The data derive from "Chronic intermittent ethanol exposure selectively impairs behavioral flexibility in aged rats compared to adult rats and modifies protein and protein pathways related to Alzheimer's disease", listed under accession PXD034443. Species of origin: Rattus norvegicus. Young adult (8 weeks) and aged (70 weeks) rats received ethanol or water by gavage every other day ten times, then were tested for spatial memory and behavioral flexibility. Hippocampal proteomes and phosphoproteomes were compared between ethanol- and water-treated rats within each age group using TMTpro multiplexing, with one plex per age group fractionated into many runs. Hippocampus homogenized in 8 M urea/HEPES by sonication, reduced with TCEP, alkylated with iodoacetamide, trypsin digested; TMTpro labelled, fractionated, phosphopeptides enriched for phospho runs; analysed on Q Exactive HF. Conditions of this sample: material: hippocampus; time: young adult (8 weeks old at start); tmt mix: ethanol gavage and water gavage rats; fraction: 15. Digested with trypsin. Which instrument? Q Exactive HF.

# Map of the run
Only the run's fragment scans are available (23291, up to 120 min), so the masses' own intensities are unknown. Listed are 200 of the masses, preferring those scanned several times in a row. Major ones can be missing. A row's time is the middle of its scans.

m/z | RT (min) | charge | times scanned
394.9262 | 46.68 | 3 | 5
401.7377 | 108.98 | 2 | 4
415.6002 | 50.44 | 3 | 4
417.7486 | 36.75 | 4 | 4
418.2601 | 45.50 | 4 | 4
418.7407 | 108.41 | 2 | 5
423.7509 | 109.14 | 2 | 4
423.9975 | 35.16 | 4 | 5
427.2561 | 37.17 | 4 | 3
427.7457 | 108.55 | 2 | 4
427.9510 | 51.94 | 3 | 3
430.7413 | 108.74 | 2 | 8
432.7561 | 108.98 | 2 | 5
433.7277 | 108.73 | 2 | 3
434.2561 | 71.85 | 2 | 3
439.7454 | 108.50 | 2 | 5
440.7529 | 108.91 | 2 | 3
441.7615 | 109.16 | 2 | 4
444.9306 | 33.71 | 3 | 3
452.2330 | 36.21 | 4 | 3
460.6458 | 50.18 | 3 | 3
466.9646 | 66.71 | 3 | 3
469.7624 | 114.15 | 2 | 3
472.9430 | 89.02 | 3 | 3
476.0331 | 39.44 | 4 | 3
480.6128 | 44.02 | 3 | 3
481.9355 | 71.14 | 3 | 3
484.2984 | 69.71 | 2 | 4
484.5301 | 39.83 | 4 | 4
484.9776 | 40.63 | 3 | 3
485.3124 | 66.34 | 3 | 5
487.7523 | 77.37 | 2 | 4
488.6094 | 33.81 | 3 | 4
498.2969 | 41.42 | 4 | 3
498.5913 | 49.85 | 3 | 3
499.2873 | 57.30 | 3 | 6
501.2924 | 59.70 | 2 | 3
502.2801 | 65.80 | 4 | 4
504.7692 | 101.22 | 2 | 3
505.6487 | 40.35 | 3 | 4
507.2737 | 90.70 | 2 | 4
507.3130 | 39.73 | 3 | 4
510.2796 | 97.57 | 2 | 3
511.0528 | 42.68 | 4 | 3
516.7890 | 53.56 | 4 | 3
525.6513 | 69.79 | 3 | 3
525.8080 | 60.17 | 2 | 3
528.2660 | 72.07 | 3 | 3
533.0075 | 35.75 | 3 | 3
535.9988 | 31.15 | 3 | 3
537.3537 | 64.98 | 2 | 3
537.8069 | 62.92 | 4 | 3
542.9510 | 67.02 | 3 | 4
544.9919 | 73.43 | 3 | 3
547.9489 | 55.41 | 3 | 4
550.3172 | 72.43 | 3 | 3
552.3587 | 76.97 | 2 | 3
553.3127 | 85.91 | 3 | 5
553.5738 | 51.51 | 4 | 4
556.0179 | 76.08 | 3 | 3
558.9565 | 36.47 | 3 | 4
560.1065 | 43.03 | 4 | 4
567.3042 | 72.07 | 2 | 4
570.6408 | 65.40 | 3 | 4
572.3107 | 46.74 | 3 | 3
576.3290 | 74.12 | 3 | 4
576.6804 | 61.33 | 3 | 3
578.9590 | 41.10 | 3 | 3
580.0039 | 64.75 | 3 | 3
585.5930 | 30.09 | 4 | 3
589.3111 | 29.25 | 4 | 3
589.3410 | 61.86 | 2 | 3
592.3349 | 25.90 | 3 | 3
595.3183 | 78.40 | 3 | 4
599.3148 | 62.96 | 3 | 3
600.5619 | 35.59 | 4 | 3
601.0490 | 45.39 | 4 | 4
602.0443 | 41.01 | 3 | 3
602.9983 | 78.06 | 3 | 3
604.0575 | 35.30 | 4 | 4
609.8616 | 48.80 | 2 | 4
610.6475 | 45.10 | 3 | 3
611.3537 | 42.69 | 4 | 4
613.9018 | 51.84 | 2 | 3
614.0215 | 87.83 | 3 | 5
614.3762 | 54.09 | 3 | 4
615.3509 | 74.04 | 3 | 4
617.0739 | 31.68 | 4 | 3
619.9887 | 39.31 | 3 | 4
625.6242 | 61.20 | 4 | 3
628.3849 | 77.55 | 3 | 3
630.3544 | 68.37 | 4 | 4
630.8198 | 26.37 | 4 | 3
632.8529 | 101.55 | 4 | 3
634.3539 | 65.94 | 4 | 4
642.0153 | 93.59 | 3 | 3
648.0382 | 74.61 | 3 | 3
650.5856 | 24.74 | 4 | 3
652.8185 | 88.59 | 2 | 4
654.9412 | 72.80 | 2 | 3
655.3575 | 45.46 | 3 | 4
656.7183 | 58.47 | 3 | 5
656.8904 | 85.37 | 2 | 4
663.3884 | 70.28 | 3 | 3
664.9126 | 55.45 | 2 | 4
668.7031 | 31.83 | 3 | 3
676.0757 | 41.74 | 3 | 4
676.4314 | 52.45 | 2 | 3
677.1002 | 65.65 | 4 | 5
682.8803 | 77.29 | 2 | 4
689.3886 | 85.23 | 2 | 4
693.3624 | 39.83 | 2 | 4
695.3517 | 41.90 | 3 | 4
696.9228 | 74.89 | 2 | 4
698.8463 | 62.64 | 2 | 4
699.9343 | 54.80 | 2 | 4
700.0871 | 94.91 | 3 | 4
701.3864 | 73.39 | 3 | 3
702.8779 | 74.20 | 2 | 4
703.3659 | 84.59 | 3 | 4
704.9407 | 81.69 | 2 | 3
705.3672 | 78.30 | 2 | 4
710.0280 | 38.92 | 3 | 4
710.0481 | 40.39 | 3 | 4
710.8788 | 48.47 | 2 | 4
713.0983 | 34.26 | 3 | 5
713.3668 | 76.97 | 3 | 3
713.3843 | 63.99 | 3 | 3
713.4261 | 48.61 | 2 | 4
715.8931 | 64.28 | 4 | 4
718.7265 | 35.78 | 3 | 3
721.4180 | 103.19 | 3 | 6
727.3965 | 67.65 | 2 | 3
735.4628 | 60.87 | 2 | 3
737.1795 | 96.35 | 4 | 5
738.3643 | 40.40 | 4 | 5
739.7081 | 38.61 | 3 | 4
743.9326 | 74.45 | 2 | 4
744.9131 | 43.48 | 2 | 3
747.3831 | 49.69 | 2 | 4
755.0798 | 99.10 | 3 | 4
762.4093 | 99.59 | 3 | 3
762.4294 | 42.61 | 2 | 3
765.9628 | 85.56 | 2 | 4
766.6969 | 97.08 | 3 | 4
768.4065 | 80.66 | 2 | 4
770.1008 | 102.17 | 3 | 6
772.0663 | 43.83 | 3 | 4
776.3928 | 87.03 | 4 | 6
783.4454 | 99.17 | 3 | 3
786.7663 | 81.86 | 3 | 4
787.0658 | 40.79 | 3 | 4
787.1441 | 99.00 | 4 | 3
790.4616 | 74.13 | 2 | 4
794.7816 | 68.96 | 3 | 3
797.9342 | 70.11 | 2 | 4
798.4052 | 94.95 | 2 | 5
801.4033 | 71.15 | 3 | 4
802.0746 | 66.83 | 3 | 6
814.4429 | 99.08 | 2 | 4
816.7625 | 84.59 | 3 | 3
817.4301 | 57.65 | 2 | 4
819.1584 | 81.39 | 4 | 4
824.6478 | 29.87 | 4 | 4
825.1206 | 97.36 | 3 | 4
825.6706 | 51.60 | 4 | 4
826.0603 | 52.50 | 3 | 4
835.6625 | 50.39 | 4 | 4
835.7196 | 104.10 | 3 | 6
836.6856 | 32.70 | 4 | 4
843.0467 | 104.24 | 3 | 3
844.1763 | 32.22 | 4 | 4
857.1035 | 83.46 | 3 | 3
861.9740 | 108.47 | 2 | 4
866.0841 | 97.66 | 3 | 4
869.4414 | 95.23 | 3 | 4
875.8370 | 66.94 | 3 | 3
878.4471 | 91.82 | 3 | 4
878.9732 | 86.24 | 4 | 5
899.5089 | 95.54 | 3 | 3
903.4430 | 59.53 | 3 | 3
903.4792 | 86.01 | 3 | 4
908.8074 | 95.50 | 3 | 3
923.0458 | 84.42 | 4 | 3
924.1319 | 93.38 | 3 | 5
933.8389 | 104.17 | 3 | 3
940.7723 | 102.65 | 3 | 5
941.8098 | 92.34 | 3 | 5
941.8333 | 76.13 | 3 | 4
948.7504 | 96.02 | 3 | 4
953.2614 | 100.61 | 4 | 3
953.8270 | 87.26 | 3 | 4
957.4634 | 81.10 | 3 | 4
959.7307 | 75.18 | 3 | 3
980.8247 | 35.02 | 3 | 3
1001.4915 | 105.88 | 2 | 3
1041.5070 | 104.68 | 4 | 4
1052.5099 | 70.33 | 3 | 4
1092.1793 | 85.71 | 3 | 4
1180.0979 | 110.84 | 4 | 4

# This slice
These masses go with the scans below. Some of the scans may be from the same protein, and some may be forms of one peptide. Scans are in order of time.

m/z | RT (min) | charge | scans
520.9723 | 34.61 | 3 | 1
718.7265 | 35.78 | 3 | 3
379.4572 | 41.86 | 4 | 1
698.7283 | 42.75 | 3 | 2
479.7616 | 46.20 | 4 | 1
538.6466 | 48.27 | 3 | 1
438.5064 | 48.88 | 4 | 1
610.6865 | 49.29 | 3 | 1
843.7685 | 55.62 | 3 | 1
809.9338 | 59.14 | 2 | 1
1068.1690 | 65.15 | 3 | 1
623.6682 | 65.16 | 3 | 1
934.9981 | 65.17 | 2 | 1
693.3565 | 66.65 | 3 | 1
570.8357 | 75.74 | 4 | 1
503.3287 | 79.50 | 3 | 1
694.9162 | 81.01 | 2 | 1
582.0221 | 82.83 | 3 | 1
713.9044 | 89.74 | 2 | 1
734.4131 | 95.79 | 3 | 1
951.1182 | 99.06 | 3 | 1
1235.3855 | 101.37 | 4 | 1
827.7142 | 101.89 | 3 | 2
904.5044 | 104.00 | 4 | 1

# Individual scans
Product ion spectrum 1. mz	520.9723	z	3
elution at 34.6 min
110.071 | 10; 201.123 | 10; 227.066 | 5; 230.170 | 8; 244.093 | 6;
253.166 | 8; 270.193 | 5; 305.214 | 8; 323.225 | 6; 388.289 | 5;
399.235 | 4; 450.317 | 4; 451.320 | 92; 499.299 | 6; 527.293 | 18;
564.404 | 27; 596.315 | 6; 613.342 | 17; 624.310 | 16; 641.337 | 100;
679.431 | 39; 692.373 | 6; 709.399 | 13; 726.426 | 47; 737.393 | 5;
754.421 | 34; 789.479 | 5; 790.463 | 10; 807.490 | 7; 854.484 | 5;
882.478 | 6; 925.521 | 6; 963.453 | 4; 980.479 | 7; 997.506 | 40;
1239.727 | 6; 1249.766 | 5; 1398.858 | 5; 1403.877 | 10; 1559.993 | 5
Peak labels: 451.32 y1; 564.40 y2; 679.43 y3; 807.49 y4; 270.19 b2; 399.24 b3; 527.29 b4; 641.34 b5; 754.42 b6; 882.48 b7; 997.51 b8; 789.48 y4-H2O; 790.46 y4-NH3; 253.17 b2-NH3; 624.31 b5-NH3; 737.39 b6-NH3; 980.48 b8-NH3; 499.30 a4; 613.34 a5; 726.43 a6; 854.48 a7; 244.09 int QD; 305.21 cleaved tag
Likeliest peptide: IREQNLQDIK[+304.2071]
P(correct): 99%
Source protein: Alpha-adducin (Add1, Q63028)

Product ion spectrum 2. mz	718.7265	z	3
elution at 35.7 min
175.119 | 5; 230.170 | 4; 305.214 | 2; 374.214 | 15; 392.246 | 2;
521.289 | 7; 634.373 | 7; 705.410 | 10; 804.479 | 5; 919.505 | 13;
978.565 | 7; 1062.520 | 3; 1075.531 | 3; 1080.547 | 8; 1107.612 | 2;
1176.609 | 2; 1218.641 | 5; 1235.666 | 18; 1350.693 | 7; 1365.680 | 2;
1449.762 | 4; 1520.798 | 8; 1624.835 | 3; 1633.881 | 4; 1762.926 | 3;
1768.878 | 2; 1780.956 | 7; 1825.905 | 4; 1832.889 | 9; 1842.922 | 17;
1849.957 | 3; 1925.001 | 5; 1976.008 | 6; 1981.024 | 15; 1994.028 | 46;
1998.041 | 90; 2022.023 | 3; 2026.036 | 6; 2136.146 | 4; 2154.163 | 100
Peak labels: 175.12 y1; 374.21 y3; 978.57 y6; 1107.61 y7; 1235.67 y8; 1350.69 y9; 1449.76 y10; 1520.80 y11; 1633.88 y12; 1762.93 y13; 392.25 b1; 521.29 b2; 634.37 b3; 705.41 b4; 804.48 b5; 919.51 b6; 1176.61 b8; 1780.96 b11; 1218.64 y8-NH3; 2154.16 precursor; 305.21 cleaved tag
Likeliest peptide: [+304.2071]-SEIAVDQEGK[+304.2071]DQAR
P(correct): 99%
Source protein: Ras and Rab interactor 1 (Rin1, P97680)

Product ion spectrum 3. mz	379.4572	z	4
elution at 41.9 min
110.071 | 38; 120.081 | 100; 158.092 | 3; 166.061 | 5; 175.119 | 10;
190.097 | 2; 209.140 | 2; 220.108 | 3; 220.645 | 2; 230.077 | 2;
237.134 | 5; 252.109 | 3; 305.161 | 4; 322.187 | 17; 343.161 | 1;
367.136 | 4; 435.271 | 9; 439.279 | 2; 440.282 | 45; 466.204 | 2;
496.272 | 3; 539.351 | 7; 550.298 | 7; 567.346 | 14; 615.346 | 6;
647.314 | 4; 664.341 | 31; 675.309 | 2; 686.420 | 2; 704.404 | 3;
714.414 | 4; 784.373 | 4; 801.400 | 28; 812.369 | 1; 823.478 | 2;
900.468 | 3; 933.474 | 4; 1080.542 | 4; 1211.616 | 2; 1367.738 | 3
Peak labels: 175.12 y1; 322.19 y2; 435.27 y3; 550.30 y4; 664.34 y5; 801.40 y6; 900.47 y7; 615.35 b2; 714.41 b3; 1080.54 b6; 158.09 y1-NH3; 305.16 y2-NH3; 647.31 y5-NH3; 784.37 y6-NH3; 686.42 a3; 209.14 int VH-CO; 230.08 int ND; 237.13 int VH; 252.11 int HN; 343.16 int NDI; 367.14 int HND; 466.20 int VHND; 110.07 imm. H; 120.08 imm. F
Likeliest peptide: [+304.2071]-FYVHNDIFR
P(correct): 99%
Source protein: Ras GTPase-activating protein-binding protein 1 (G3bp1, D3ZYS7)

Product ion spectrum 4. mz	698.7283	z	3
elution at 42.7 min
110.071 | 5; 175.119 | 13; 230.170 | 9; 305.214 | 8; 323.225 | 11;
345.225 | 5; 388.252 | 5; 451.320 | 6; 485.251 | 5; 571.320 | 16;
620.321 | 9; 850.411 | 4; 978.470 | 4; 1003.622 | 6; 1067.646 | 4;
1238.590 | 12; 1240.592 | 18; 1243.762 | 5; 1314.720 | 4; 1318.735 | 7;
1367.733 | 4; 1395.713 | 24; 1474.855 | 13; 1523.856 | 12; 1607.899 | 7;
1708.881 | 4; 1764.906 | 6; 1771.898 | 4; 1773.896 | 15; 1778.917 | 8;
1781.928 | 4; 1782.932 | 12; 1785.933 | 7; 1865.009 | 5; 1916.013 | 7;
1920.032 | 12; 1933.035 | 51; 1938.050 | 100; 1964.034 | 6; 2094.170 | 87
Peak labels: 175.12 y1; 345.23 y3; 571.32 y5; 1003.62 y6; 1474.86 y10; 620.32 b3; 850.41 b5; 978.47 b6; 1523.86 b8; 2094.17 precursor; 305.21 cleaved tag
Likeliest peptide: [+304.2071]-AEDTEQLK[+304.2071]PEAVR
P(correct): 99%
Source protein: Midasin (Mdn1, A0A0G2K9L9)

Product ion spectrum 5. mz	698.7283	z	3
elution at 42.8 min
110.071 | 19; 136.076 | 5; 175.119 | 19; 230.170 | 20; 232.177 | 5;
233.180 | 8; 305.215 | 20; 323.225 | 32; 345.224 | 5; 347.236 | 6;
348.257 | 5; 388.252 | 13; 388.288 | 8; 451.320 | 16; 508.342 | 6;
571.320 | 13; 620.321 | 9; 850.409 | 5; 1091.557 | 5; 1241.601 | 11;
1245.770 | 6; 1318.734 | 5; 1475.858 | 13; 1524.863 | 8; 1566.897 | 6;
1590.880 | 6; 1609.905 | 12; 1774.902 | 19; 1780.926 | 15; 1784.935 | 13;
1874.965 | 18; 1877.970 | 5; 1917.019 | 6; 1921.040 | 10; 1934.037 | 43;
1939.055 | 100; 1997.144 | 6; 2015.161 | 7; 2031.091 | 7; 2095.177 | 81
Same precursor as scan 4 and at about the same time. The peaks in common include scan 4's b3, b5, y1, y3 and y5.
Peak labels: 175.12 y1; 345.22 y3; 571.32 y5; 620.32 b3; 850.41 b5; 1091.56 b7; 348.26 a1; 305.22 cleaved tag
Likeliest peptide: [+304.2071]-AEDTEQLK[+304.2071]PEAVR
P(correct): 90%
Source protein: Midasin (Mdn1, A0A0G2K9L9)

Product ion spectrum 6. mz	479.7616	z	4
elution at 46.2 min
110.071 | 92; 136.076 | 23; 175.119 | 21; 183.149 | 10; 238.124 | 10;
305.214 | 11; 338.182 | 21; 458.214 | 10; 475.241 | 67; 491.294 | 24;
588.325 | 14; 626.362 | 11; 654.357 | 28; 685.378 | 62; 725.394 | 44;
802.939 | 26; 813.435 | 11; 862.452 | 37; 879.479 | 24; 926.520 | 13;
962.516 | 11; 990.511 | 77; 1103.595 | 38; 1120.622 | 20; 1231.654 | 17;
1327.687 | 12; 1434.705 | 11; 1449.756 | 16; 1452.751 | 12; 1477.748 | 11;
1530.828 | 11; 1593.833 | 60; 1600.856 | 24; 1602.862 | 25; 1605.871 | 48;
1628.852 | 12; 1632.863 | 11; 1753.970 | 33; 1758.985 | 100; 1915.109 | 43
Peak labels: 175.12 y1; 338.18 y2; 475.24 y3; 238.12 y3++; 588.33 y4; 685.38 y5; 813.44 y6; 926.52 y7; 491.29 b1; 654.36 b2; 725.39 b3; 862.45 b4; 990.51 b5; 1103.60 b6; 1231.65 b7; 458.21 y3-NH3; 626.36 a2; 962.52 a5; 110.07 imm. H; 136.08 imm. Y; 305.21 cleaved tag
Likeliest peptide: [+304.2071]-WYAHQLQPIHYR
P(correct): 99%
Source protein: MAP kinase-activating death domain protein (Madd, O08873)

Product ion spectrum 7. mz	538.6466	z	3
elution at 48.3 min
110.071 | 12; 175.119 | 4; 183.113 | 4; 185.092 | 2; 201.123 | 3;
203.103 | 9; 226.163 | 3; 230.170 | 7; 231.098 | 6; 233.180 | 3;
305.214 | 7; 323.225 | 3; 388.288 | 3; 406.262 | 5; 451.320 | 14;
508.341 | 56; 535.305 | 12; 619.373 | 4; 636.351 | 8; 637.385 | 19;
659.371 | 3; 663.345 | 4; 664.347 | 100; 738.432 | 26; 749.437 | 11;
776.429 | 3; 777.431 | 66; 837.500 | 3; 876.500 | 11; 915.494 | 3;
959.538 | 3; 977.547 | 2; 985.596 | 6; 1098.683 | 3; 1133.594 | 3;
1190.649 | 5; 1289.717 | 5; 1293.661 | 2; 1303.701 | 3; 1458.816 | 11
Peak labels: 451.32 y1; 226.16 y1++; 508.34 y2; 637.39 y3; 738.43 y4; 837.50 y5; 406.26 b1; 535.31 b2; 664.35 b3; 777.43 b4; 876.50 b5; 977.55 b6; 619.37 y3-H2O; 1190.65 y8-H2O; 959.54 b6-H2O; 636.35 a3; 749.44 a4; 183.11 int VT-H2O; 201.12 int VT; 203.10 int TE-CO; 231.10 int TE; 305.21 cleaved tag
Likeliest peptide: [+304.2071]-TEEIVTEGK[+304.2071]
P(correct): 99%
Source protein: Acyl-coenzyme A diphosphatase NUDT19 (Nudt19, Q6AYD9)

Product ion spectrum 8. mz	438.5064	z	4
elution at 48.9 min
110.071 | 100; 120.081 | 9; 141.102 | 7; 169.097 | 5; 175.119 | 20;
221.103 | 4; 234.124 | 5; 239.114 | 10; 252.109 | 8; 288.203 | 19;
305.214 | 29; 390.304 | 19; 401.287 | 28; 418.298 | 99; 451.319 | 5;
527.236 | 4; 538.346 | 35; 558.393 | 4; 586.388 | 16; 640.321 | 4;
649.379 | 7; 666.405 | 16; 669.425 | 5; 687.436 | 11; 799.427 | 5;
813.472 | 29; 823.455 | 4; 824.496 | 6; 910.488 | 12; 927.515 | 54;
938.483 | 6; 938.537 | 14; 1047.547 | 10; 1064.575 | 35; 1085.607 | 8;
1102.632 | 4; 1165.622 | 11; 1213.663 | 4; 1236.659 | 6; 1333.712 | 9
Peak labels: 175.12 y1; 288.20 y2; 401.29 y3; 538.35 y4; 666.41 y5; 813.47 y6; 927.52 y7; 1064.58 y8; 1165.62 y9; 1236.66 y10; 1333.71 y11; 418.30 b1; 586.39 b3; 687.44 b4; 824.50 b5; 938.54 b6; 1085.61 b7; 1213.66 b8; 649.38 y5-NH3; 910.49 y7-NH3; 1047.55 y8-NH3; 669.43 b4-H2O; 390.30 a1; 558.39 a3; 141.10 int PA-CO; 169.10 int PA; 221.10 int TH-H2O; 239.11 int TH; 252.11 int HN; 527.24 int HNFQ; 110.07 imm. H; 120.08 imm. F; 305.21 cleaved tag
Likeliest peptide: [+304.2071]-LPATHNFQHLLR
P(correct): 99%
Source protein: Ras and Rab interactor 1 (Rin1, P97680)

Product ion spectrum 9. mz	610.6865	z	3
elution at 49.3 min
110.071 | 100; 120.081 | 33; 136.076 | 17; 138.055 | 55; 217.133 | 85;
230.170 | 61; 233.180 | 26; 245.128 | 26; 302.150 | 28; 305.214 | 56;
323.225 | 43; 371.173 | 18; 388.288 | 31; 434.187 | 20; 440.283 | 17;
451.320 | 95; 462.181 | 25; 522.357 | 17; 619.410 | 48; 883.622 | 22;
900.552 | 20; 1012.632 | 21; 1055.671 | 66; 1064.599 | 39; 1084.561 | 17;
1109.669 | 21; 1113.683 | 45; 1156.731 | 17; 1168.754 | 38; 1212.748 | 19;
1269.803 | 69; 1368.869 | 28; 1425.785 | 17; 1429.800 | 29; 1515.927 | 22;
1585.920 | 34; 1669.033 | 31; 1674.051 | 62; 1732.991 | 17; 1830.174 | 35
Peak labels: 451.32 y1; 883.62 y2; 1055.67 y4; 1168.75 y5; 1269.80 y6; 1368.87 y7; 1585.92 y9; 1732.99 y10; 245.13 b2; 302.15 b3; 462.18 b4; 217.13 a2; 434.19 a4; 120.08 imm. F; 305.21 cleaved tag
Likeliest peptide: PFGC[+57.0215]VTLGDK[+304.2071]K[+304.2071]
P(correct): 99%
Source protein: CaM kinase-like vesicle-associated protein (Camkv, Q63092)

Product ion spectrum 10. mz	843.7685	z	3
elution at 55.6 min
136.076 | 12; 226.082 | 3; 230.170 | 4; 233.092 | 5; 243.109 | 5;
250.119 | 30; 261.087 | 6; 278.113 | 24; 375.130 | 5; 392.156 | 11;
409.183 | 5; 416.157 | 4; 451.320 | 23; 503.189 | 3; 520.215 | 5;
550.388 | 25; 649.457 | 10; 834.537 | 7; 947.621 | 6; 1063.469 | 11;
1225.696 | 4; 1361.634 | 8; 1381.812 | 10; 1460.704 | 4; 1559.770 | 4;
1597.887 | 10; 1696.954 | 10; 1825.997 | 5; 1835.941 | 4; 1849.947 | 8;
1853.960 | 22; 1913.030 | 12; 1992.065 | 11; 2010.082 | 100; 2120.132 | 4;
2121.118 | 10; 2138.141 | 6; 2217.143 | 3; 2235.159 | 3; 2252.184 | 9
Peak labels: 451.32 y1; 550.39 y2; 649.46 y3; 834.54 y5; 947.62 y6; 1381.81 y9; 1597.89 y11; 1696.95 y12; 1826.00 y13; 1913.03 y14; 2010.08 y15; 2138.14 y16; 2252.18 y17; 278.11 b2; 392.16 b3; 520.22 b4; 1992.07 y15-H2O; 2120.13 y16-H2O; 2121.12 y16-NH3; 2235.16 y17-NH3; 261.09 b2-NH3; 375.13 b3-NH3; 503.19 b4-NH3; 250.12 a2; 243.11 int NQ; 136.08 imm. Y
Likeliest peptide: NYNQPSEVTDRYDLGQVVK[+304.2071]
P(correct): 99%
Source protein: CaM kinase-like vesicle-associated protein (Camkv, Q63092)

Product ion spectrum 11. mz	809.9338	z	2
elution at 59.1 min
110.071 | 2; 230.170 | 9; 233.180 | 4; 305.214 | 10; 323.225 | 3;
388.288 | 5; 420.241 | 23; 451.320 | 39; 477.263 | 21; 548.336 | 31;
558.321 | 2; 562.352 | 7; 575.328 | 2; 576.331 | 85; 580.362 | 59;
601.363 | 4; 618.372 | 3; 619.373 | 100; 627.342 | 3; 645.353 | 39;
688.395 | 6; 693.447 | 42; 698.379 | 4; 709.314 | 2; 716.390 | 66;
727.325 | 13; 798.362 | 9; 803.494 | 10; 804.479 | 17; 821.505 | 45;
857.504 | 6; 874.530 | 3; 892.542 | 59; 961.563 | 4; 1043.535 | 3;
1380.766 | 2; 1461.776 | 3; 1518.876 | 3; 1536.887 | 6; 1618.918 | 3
Peak labels: 451.32 y1; 580.36 y2; 693.45 y3; 821.51 y4; 892.54 y5; 1043.54 y6; 420.24 b1; 477.26 b2; 576.33 b3; 727.33 b4; 798.36 b5; 562.35 y2-H2O; 803.49 y4-H2O; 804.48 y4-NH3; 874.53 y5-H2O; 558.32 b3-H2O; 709.31 b4-H2O; 548.34 a3; 305.21 cleaved tag
Likeliest peptide: [+304.2071]-DGVC[+47.9847]AQIEK[+304.2071]
P(correct): 90%
Source protein: CaM kinase-like vesicle-associated protein (Camkv, Q63092)

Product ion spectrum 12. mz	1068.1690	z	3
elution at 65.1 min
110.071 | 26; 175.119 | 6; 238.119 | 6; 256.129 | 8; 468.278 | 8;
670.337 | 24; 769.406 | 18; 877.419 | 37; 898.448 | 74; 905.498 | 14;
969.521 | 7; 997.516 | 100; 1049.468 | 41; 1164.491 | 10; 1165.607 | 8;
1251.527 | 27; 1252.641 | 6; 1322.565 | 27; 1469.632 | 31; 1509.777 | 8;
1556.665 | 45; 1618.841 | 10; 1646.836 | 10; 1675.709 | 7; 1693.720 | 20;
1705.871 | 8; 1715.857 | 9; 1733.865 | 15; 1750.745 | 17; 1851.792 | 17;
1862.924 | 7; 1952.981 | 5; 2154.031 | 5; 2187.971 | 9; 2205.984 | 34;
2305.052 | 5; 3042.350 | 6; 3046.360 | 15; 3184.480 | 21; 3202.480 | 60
Peak labels: 175.12 y1; 877.42 y8; 1049.47 y10; 1164.49 y11; 1251.53 y12; 1322.57 y13; 1469.63 y14; 1556.67 y15; 1693.72 y16; 1750.75 y17; 1851.79 y18; 2205.98 y22; 2305.05 y23; 468.28 b1; 670.34 b3; 769.41 b4; 898.45 b5; 997.52 b6; 1165.61 b8; 1252.64 b9; 1509.78 b12; 1646.84 b13; 1733.87 b14; 2154.03 b18; 1675.71 y16-H2O; 2187.97 y22-H2O; 1715.86 b14-H2O; 1862.92 b15-H2O; 969.52 a6; 1618.84 a13; 1705.87 a14; 3202.48 precursor; 238.12 int PAS-H2O; 256.13 int PAS; 110.07 imm. H
Likeliest peptide: [+304.2071]-YSDVEVPASVTGHSFASDGDSGTC[+57.0215]SPLR
P(correct): 99%
Source protein: Alpha-adducin (Add1, Q63028)

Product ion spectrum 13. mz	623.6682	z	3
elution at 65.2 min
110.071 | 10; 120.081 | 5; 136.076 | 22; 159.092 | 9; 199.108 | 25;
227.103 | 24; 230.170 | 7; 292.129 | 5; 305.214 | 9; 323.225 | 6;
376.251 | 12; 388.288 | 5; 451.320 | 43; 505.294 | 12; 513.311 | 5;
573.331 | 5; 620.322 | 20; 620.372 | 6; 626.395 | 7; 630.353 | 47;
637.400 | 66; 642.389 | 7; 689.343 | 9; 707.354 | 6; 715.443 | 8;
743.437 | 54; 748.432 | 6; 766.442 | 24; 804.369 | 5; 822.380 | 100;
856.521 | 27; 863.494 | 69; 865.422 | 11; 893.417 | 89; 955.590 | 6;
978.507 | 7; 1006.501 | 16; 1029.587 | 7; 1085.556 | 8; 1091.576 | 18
Peak labels: 451.32 y1; 637.40 y2; 766.44 y3; 863.49 y4; 376.25 b1; 505.29 b2; 620.32 b3; 707.35 b4; 822.38 b5; 893.42 b6; 1006.50 b7; 620.37 y2-NH3; 748.43 y3-H2O; 689.34 b4-H2O; 804.37 b5-H2O; 865.42 a6; 978.51 a7; 199.11 int PE-CO; 227.10 int PE; 159.09 imm. W; 305.21 cleaved tag
Likeliest peptide: [+304.2071]-AEDSDAIPEWK[+304.2071]
P(correct): 99%
Source protein: Ankyrin 1 (Ank1, A0A8I5ZJ94)

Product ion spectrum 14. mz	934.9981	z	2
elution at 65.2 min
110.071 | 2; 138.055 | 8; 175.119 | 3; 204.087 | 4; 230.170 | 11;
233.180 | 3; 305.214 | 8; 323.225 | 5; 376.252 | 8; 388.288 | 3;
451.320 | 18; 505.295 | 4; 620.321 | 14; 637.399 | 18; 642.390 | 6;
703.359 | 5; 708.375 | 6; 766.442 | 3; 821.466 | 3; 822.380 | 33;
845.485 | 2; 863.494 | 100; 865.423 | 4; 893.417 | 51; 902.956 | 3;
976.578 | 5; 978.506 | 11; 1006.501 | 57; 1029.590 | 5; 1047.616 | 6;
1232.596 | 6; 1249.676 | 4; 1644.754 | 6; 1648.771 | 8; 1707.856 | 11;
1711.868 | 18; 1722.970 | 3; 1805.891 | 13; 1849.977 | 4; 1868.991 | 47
The same neutral mass as scan 13, in a different charge state and at about the same time. Shared peaks include that scan's b3, b5, b6, b7, y1, y2, y3 and y4.
Peak labels: 451.32 y1; 637.40 y2; 766.44 y3; 863.49 y4; 976.58 y5; 1047.62 y6; 1249.68 y8; 376.25 b1; 505.30 b2; 620.32 b3; 822.38 b5; 893.42 b6; 1006.50 b7; 1232.60 b9; 845.49 y4-H2O; 865.42 a6; 978.51 a7; 1868.99 precursor; 305.21 cleaved tag
Likeliest peptide: [+304.2071]-AEDSDAIPEWK[+304.2071]
P(correct): 99%
Source protein: Ankyrin 1 (Ank1, A0A8I5ZJ94)

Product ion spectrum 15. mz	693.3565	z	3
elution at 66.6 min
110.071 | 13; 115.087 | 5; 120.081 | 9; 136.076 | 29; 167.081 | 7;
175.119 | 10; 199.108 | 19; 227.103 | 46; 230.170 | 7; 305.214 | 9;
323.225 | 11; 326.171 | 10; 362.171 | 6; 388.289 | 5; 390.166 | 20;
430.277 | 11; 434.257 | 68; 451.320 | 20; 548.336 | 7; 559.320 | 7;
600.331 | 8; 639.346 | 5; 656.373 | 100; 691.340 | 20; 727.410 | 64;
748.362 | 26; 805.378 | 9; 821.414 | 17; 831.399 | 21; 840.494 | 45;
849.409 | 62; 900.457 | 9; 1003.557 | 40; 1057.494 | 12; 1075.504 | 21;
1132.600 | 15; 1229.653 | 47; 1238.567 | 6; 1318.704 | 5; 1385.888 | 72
Peak labels: 175.12 y1; 430.28 y4; 559.32 y5; 656.37 y6; 727.41 y7; 840.49 y8; 1003.56 y9; 1132.60 y10; 1229.65 y11; 434.26 b1; 691.34 b3; 748.36 b4; 849.41 b5; 1075.50 b7; 1238.57 b8; 639.35 y6-NH3; 831.40 b5-H2O; 1057.49 b7-H2O; 821.41 a5; 199.11 int TP; 227.10 int PE; 326.17 int PEV; 390.17 int PEY; 136.08 imm. Y; 305.21 cleaved tag
Likeliest peptide: [+304.2071]-EPC[+57.0215]GTPEYLAPEVVGR
P(correct): 99%
Source protein: CaM kinase-like vesicle-associated protein (Camkv, Q63092)

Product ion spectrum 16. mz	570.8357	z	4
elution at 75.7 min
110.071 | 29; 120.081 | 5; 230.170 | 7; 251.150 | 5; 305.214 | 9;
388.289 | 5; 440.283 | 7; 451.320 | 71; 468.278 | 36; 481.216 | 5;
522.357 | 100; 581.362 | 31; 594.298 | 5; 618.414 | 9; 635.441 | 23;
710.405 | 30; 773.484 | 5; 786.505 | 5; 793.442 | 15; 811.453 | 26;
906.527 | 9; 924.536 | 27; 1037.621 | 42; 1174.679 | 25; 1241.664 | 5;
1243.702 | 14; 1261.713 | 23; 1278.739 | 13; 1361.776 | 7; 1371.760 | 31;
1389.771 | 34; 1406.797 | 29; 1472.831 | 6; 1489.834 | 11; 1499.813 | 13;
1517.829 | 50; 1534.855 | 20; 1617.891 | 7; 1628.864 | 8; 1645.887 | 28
Peak labels: 451.32 y1; 522.36 y2; 635.44 y3; 1243.70 y8; 468.28 b1; 581.36 b2; 710.41 b3; 811.45 b4; 924.54 b5; 1037.62 b6; 1174.68 b7; 1261.71 b8; 1389.77 b9; 1517.83 b10; 1645.89 b11; 618.41 y3-NH3; 793.44 b4-H2O; 906.53 b5-H2O; 1371.76 b9-H2O; 1499.81 b10-H2O; 1628.86 b11-NH3; 440.28 a1; 1361.78 a9; 1489.83 a10; 1617.89 a11; 251.15 int LH; 481.22 int HSQQ; 110.07 imm. H; 305.21 cleaved tag
Likeliest peptide: [+304.2071]-YLETLLHSQQQLAK[+304.2071]
P(correct): 99%
Source protein: Sorting nexin-1 (Snx1, Q99N27)

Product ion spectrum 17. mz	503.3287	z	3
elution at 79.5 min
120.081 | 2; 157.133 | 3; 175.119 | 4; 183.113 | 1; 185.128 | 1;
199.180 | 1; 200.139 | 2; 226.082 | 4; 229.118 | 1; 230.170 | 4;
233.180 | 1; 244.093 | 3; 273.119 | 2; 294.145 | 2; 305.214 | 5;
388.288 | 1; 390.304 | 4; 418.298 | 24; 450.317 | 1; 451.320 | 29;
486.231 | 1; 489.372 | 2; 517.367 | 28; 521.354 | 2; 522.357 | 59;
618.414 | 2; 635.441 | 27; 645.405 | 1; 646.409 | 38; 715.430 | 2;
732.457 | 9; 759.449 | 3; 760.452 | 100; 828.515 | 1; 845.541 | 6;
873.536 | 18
Peak labels: 451.32 y1; 522.36 y2; 635.44 y3; 418.30 b1; 517.37 b2; 646.41 b3; 760.45 b4; 873.54 b5; 845.54 y5-NH3; 390.30 a1; 489.37 a2; 618.41 a3; 732.46 a4; 157.13 int LA-CO; 185.13 int LA; 226.08 int EN-H2O; 229.12 int VE; 244.09 int EN; 305.21 cleaved tag
Likeliest peptide: [+304.2071]-LVENILAK[+304.2071]
P(correct): 99%
Source protein: Phosphatidylinositol 3,4,5-trisphosphate-dependent Rac exchanger 1 protein (Prex1, A0A8I6GLR6)

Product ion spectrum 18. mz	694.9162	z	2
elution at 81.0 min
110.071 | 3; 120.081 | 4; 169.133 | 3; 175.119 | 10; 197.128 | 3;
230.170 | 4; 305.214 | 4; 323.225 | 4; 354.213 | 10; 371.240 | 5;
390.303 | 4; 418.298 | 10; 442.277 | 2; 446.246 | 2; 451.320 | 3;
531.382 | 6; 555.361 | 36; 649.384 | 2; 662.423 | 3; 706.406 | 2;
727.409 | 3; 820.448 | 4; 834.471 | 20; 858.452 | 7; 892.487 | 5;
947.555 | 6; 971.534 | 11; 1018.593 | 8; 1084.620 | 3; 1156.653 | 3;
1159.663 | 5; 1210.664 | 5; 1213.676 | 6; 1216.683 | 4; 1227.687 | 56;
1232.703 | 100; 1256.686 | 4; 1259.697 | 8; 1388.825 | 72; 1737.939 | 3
Peak labels: 175.12 y1; 371.24 y3; 442.28 y4; 555.36 y5; 727.41 y7; 858.45 y8; 971.53 y9; 418.30 b1; 531.38 b2; 662.42 b3; 834.47 b5; 947.56 b6; 1018.59 b7; 354.21 y3-NH3; 390.30 a1; 1388.83 precursor; 305.21 cleaved tag
Likeliest peptide: [+304.2071]-LLMGDLAPVR
P(correct): 99%
Source protein: ATP-binding cassette sub-family F member 3 (Abcf3, Q66H39)

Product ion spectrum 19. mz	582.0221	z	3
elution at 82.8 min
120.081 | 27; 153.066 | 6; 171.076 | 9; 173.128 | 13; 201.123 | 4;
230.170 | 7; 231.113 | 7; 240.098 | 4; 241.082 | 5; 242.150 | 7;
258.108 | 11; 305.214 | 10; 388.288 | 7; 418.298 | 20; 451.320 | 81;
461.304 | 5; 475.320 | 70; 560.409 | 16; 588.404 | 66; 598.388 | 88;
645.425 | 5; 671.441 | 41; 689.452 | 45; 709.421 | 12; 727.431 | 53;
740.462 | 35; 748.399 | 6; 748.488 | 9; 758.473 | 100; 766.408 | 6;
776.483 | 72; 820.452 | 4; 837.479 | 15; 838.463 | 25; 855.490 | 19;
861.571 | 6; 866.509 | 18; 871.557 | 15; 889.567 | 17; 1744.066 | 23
Peak labels: 451.32 y1; 598.39 y2; 727.43 y3; 855.49 y4; 418.30 b1; 475.32 b2; 588.40 b3; 689.45 b4; 776.48 b5; 889.57 b6; 709.42 y3-H2O; 837.48 y4-H2O; 838.46 y4-NH3; 671.44 b4-H2O; 758.47 b5-H2O; 871.56 b6-H2O; 560.41 a3; 748.49 a5; 861.57 a6; 173.13 int SL-CO; 201.12 int SL; 240.10 int QE-H2O; 242.15 int LQ; 258.11 int QE; 120.08 imm. F; 305.21 cleaved tag
Likeliest peptide: [+304.2071]-LGITSLQEFK[+304.2071]
P(correct): 99%
Source protein: Tumor protein D52 (Tpd52, A0ABK0LBP7)

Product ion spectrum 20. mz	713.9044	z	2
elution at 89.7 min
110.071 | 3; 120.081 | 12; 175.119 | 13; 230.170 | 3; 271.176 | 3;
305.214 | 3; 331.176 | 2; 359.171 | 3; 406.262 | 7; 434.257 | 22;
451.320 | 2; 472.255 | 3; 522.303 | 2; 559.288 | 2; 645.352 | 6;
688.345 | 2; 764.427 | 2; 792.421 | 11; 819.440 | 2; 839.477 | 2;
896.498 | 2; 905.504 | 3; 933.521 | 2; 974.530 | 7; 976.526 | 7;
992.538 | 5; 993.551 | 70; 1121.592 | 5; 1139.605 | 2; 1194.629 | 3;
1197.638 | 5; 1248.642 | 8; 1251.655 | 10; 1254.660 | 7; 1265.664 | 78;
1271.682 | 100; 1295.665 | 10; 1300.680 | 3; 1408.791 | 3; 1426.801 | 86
Peak labels: 175.12 y1; 522.30 y4; 839.48 y7; 896.50 y8; 993.55 y9; 434.26 b1; 645.35 b4; 792.42 b5; 905.50 b6; 992.54 b7; 1139.61 b8; 271.18 y2-NH3; 976.53 y9-NH3; 974.53 b7-H2O; 1121.59 b8-H2O; 406.26 a1; 764.43 a5; 1426.80 precursor; 359.17 int PGGF; 472.26 int PGGFL; 559.29 int PGGFLS; 120.08 imm. F; 305.21 cleaved tag
Likeliest peptide: [+304.2071]-EPGGFLSFLR
P(correct): 99%
Source protein: Ankyrin 1 (Ank1, A0A8I5ZJ94)

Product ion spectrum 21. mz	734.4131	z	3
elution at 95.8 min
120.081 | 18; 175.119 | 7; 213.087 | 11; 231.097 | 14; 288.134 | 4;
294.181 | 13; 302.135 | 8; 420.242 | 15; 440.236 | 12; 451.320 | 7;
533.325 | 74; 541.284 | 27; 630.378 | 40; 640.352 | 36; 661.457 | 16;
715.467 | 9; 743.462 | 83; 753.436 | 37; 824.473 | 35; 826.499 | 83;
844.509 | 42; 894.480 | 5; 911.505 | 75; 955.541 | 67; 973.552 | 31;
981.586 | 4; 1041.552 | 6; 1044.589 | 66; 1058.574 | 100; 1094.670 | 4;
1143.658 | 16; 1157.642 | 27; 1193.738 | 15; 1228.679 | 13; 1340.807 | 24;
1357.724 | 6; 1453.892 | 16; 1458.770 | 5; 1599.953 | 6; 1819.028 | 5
Peak labels: 175.12 y1; 440.24 y4; 541.28 y5; 640.35 y6; 753.44 y7; 824.47 y8; 911.51 y9; 1058.57 y10; 1157.64 y11; 1228.68 y12; 1357.72 y13; 1458.77 y14; 420.24 b1; 533.33 b2; 630.38 b3; 743.46 b4; 844.51 b5; 973.55 b6; 1044.59 b7; 1143.66 b8; 1819.03 b15; 894.48 y9-NH3; 1041.55 y10-NH3; 826.50 b5-H2O; 955.54 b6-H2O; 715.47 a4; 213.09 int TE-H2O; 231.10 int TE; 302.14 int TEA; 120.08 imm. F
Likeliest peptide: [+304.2071]-DLPITEAVFSALVTGHAR
P(correct): 99%
Source protein: Leucine-rich PPR motif-containing protein, mitochondrial (Lrpprc, Q5SGE0)

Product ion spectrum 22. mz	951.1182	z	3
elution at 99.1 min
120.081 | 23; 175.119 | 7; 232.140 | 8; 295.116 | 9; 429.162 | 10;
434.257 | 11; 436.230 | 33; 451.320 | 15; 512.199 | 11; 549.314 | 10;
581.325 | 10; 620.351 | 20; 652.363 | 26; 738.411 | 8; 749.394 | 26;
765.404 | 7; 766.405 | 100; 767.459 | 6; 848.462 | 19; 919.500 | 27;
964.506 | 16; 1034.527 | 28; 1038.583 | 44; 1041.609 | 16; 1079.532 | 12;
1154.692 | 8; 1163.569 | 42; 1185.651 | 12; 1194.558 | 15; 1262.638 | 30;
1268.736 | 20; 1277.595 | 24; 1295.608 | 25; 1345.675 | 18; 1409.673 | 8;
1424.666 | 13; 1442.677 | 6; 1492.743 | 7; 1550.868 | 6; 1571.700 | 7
Peak labels: 175.12 y1; 232.14 y2; 436.23 y4; 549.31 y5; 620.35 y6; 749.39 y7; 848.46 y8; 919.50 y9; 1034.53 y10; 1163.57 y11; 1262.64 y12; 1409.67 y13; 434.26 b1; 581.33 b2; 652.36 b3; 766.41 b4; 964.51 b6; 1079.53 b7; 1194.56 b8; 1295.61 b9; 1442.68 b10; 1345.68 y13-CH4SO; 1492.74 y14-CH4SO; 1277.60 b9-H2O; 1424.67 b10-H2O; 1571.70 b11-H2O; 738.41 a4; 429.16 int PTDD; 120.08 imm. F
Likeliest peptide: [+304.2071]-EFANPTDDTFM[+15.9949]VEDAVEAIGFGR
P(correct): 99%
Source protein: Synaptic vesicle 2-related protein (Svop, Q9Z2I7)

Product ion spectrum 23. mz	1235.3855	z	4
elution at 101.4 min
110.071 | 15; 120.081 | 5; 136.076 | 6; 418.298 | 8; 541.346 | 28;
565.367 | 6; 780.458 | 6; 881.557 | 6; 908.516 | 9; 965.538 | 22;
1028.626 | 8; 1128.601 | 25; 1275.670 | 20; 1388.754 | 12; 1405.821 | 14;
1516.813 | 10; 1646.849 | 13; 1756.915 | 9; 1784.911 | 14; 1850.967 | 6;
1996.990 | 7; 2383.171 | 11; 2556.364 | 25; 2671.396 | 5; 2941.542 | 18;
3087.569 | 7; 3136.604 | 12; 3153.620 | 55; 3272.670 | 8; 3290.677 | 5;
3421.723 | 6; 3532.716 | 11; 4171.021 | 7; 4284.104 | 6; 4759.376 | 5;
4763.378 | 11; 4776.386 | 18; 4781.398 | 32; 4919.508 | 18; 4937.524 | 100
Peak labels: 541.35 y5; 881.56 y8; 1028.63 y9; 1405.82 y12; 1850.97 y16; 2556.36 y20; 2671.40 y21; 418.30 b1; 565.37 b2; 780.46 b4; 908.52 b5; 965.54 b6; 1128.60 b7; 1275.67 b8; 1388.75 b9; 1516.81 b10; 1784.91 b12; 1996.99 b14; 2383.17 b18; 3136.60 y26-H2O; 1756.92 a12; 1646.85 precursor+++; 110.07 imm. H; 120.08 imm. F; 136.08 imm. Y
Likeliest peptide: [+304.2071]-LFSQQGYFLQMHPDGTIDGTK[+304.2071]DENSDYTLFNLIPVGLR
P(correct): 90%
Source protein: Fibroblast growth factor 12 (Fgf12, P61150)

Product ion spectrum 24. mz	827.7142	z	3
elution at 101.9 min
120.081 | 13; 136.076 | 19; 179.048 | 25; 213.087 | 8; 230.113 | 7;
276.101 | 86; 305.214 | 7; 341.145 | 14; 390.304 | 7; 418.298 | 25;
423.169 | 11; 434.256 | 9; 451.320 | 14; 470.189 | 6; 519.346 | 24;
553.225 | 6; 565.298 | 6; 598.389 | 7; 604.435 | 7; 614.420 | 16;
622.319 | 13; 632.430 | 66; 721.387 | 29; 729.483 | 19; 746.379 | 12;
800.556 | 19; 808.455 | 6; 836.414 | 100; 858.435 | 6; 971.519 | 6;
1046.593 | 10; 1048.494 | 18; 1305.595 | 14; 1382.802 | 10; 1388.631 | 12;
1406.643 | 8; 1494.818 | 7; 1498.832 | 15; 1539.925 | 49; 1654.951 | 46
Peak labels: 179.05 y1; 276.10 y2; 423.17 y3; 434.26 b1; 565.30 b2; 622.32 b3; 721.39 b4; 836.41 b5; 1048.49 b7; 1305.60 b9; 1406.64 b10; 1388.63 b10-H2O; 213.09 int DP; 341.15 int PDQ; 470.19 int PDQE; 120.08 imm. F; 136.08 imm. Y; 305.21 cleaved tag
Likeliest peptide: [+304.2071]-EMGVDPDQETYINYVFPC[+57.0215]
P(correct): 99%
Source protein: Leucine-rich PPR motif-containing protein, mitochondrial (Lrpprc, Q5SGE0)

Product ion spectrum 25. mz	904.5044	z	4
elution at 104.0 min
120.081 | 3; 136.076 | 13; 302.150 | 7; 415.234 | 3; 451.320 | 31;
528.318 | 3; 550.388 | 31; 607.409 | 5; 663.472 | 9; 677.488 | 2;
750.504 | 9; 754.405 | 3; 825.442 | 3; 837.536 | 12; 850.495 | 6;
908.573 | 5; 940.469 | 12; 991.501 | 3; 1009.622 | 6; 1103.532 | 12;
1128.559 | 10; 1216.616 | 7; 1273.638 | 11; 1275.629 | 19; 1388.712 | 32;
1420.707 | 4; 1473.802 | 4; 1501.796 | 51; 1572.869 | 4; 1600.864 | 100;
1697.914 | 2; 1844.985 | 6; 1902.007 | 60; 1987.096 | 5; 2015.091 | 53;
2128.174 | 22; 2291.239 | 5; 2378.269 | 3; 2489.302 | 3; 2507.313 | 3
Peak labels: 451.32 y1; 550.39 y2; 663.47 y3; 750.50 y4; 837.54 y5; 908.57 y6; 1009.62 y7; 991.50 b6; 1128.56 b7; 1275.63 b8; 1388.71 b9; 1501.80 b10; 1600.86 b11; 1697.91 b12; 1844.99 b13; 1902.01 b14; 2015.09 b15; 2128.17 b16; 2291.24 b17; 2378.27 b18; 2507.31 b19; 2489.30 b19-H2O; 1473.80 a10; 1572.87 a11; 1987.10 a15; 302.15 int PFG; 415.23 int PFGL; 528.32 int PFGLL; 120.08 imm. F; 136.08 imm. Y
Likeliest peptide: [+304.2071]-VNSEQEHFLIVPFGLLYSEVTASSLVK[+304.2071]
P(correct): 99%
Source protein: Alpha-adducin (Add1, Q63028)

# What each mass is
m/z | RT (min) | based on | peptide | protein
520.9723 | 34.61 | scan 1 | IREQNLQDIK[+304.2071] | Add1
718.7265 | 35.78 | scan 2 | [+304.2071]-SEIAVDQEGK[+304.2071]DQAR | Rin1
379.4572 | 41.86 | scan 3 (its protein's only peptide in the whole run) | [+304.2071]-FYVHNDIFR | G3bp1 (rests on one peptide)
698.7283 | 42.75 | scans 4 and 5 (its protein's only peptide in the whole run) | [+304.2071]-AEDTEQLK[+304.2071]PEAVR | Mdn1 (rests on one peptide)
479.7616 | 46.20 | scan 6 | [+304.2071]-WYAHQLQPIHYR | Madd
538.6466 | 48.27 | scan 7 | [+304.2071]-TEEIVTEGK[+304.2071] | Nudt19
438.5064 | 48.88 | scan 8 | [+304.2071]-LPATHNFQHLLR | Rin1
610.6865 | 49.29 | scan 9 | PFGC[+57.0215]VTLGDK[+304.2071]K[+304.2071] | Camkv
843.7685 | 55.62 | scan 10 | NYNQPSEVTDRYDLGQVVK[+304.2071] | Camkv
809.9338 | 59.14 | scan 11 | [+304.2071]-DGVC[+47.9847]AQIEK[+304.2071] | Camkv
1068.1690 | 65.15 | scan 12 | [+304.2071]-YSDVEVPASVTGHSFASDGDSGTC[+57.0215]SPLR | Add1
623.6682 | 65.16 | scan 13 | [+304.2071]-AEDSDAIPEWK[+304.2071] | Ank1
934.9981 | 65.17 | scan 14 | [+304.2071]-AEDSDAIPEWK[+304.2071] | Ank1
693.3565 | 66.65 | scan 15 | [+304.2071]-EPC[+57.0215]GTPEYLAPEVVGR | Camkv
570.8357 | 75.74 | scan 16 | [+304.2071]-YLETLLHSQQQLAK[+304.2071] | Snx1
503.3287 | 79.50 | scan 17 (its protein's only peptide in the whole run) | [+304.2071]-LVENILAK[+304.2071] | Prex1 (rests on one peptide)
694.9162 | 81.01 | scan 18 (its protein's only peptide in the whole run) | [+304.2071]-LLMGDLAPVR | Abcf3 (rests on one peptide)
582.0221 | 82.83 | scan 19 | [+304.2071]-LGITSLQEFK[+304.2071] | Tpd52
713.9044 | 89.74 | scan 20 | [+304.2071]-EPGGFLSFLR | Ank1
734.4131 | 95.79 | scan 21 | [+304.2071]-DLPITEAVFSALVTGHAR | Lrpprc
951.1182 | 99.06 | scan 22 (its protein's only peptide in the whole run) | [+304.2071]-EFANPTDDTFM[+15.9949]VEDAVEAIGFGR | Svop (rests on one peptide)
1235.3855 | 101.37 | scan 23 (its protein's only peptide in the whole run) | [+304.2071]-LFSQQGYFLQMHPDGTIDGTK[+304.2071]DENSDYTLFNLIPVGLR | Fgf12 (rests on one peptide)
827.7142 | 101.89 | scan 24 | [+304.2071]-EMGVDPDQETYINYVFPC[+57.0215] | Lrpprc
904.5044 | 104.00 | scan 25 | [+304.2071]-VNSEQEHFLIVPFGLLYSEVTASSLVK[+304.2071] | Add1

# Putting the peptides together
- Scans 1, 12 and 25: 3 peptides of Alpha-adducin (Add1, Q63028). These scans cover residues 173-199, 407-434 and 506-515 of its 735 residues.
- Scans 2 and 8: 2 peptides of Ras and Rab interactor 1 (Rin1, P97680). These scans cover residues 618-629 and 742-755 of its 774 residues.
- Scans 9, 10, 11 and 15: 4 peptides of CaM kinase-like vesicle-associated protein (Camkv, Q63092). These scans cover residues 2-31, 179-194 and 298-306 of its 504 residues.
- Scans 13, 14 and 20: 2 peptides of Ankyrin 1 (Ank1, A0A8I5ZJ94). These scans cover residues 1376-1385 and 1631-1641 of its 1908 residues.
- Scans 21 and 24: 2 peptides of Leucine-rich PPR motif-containing protein, mitochondrial (Lrpprc, Q5SGE0). These scans cover residues 226-243 and 466-483 of its 1392 residues.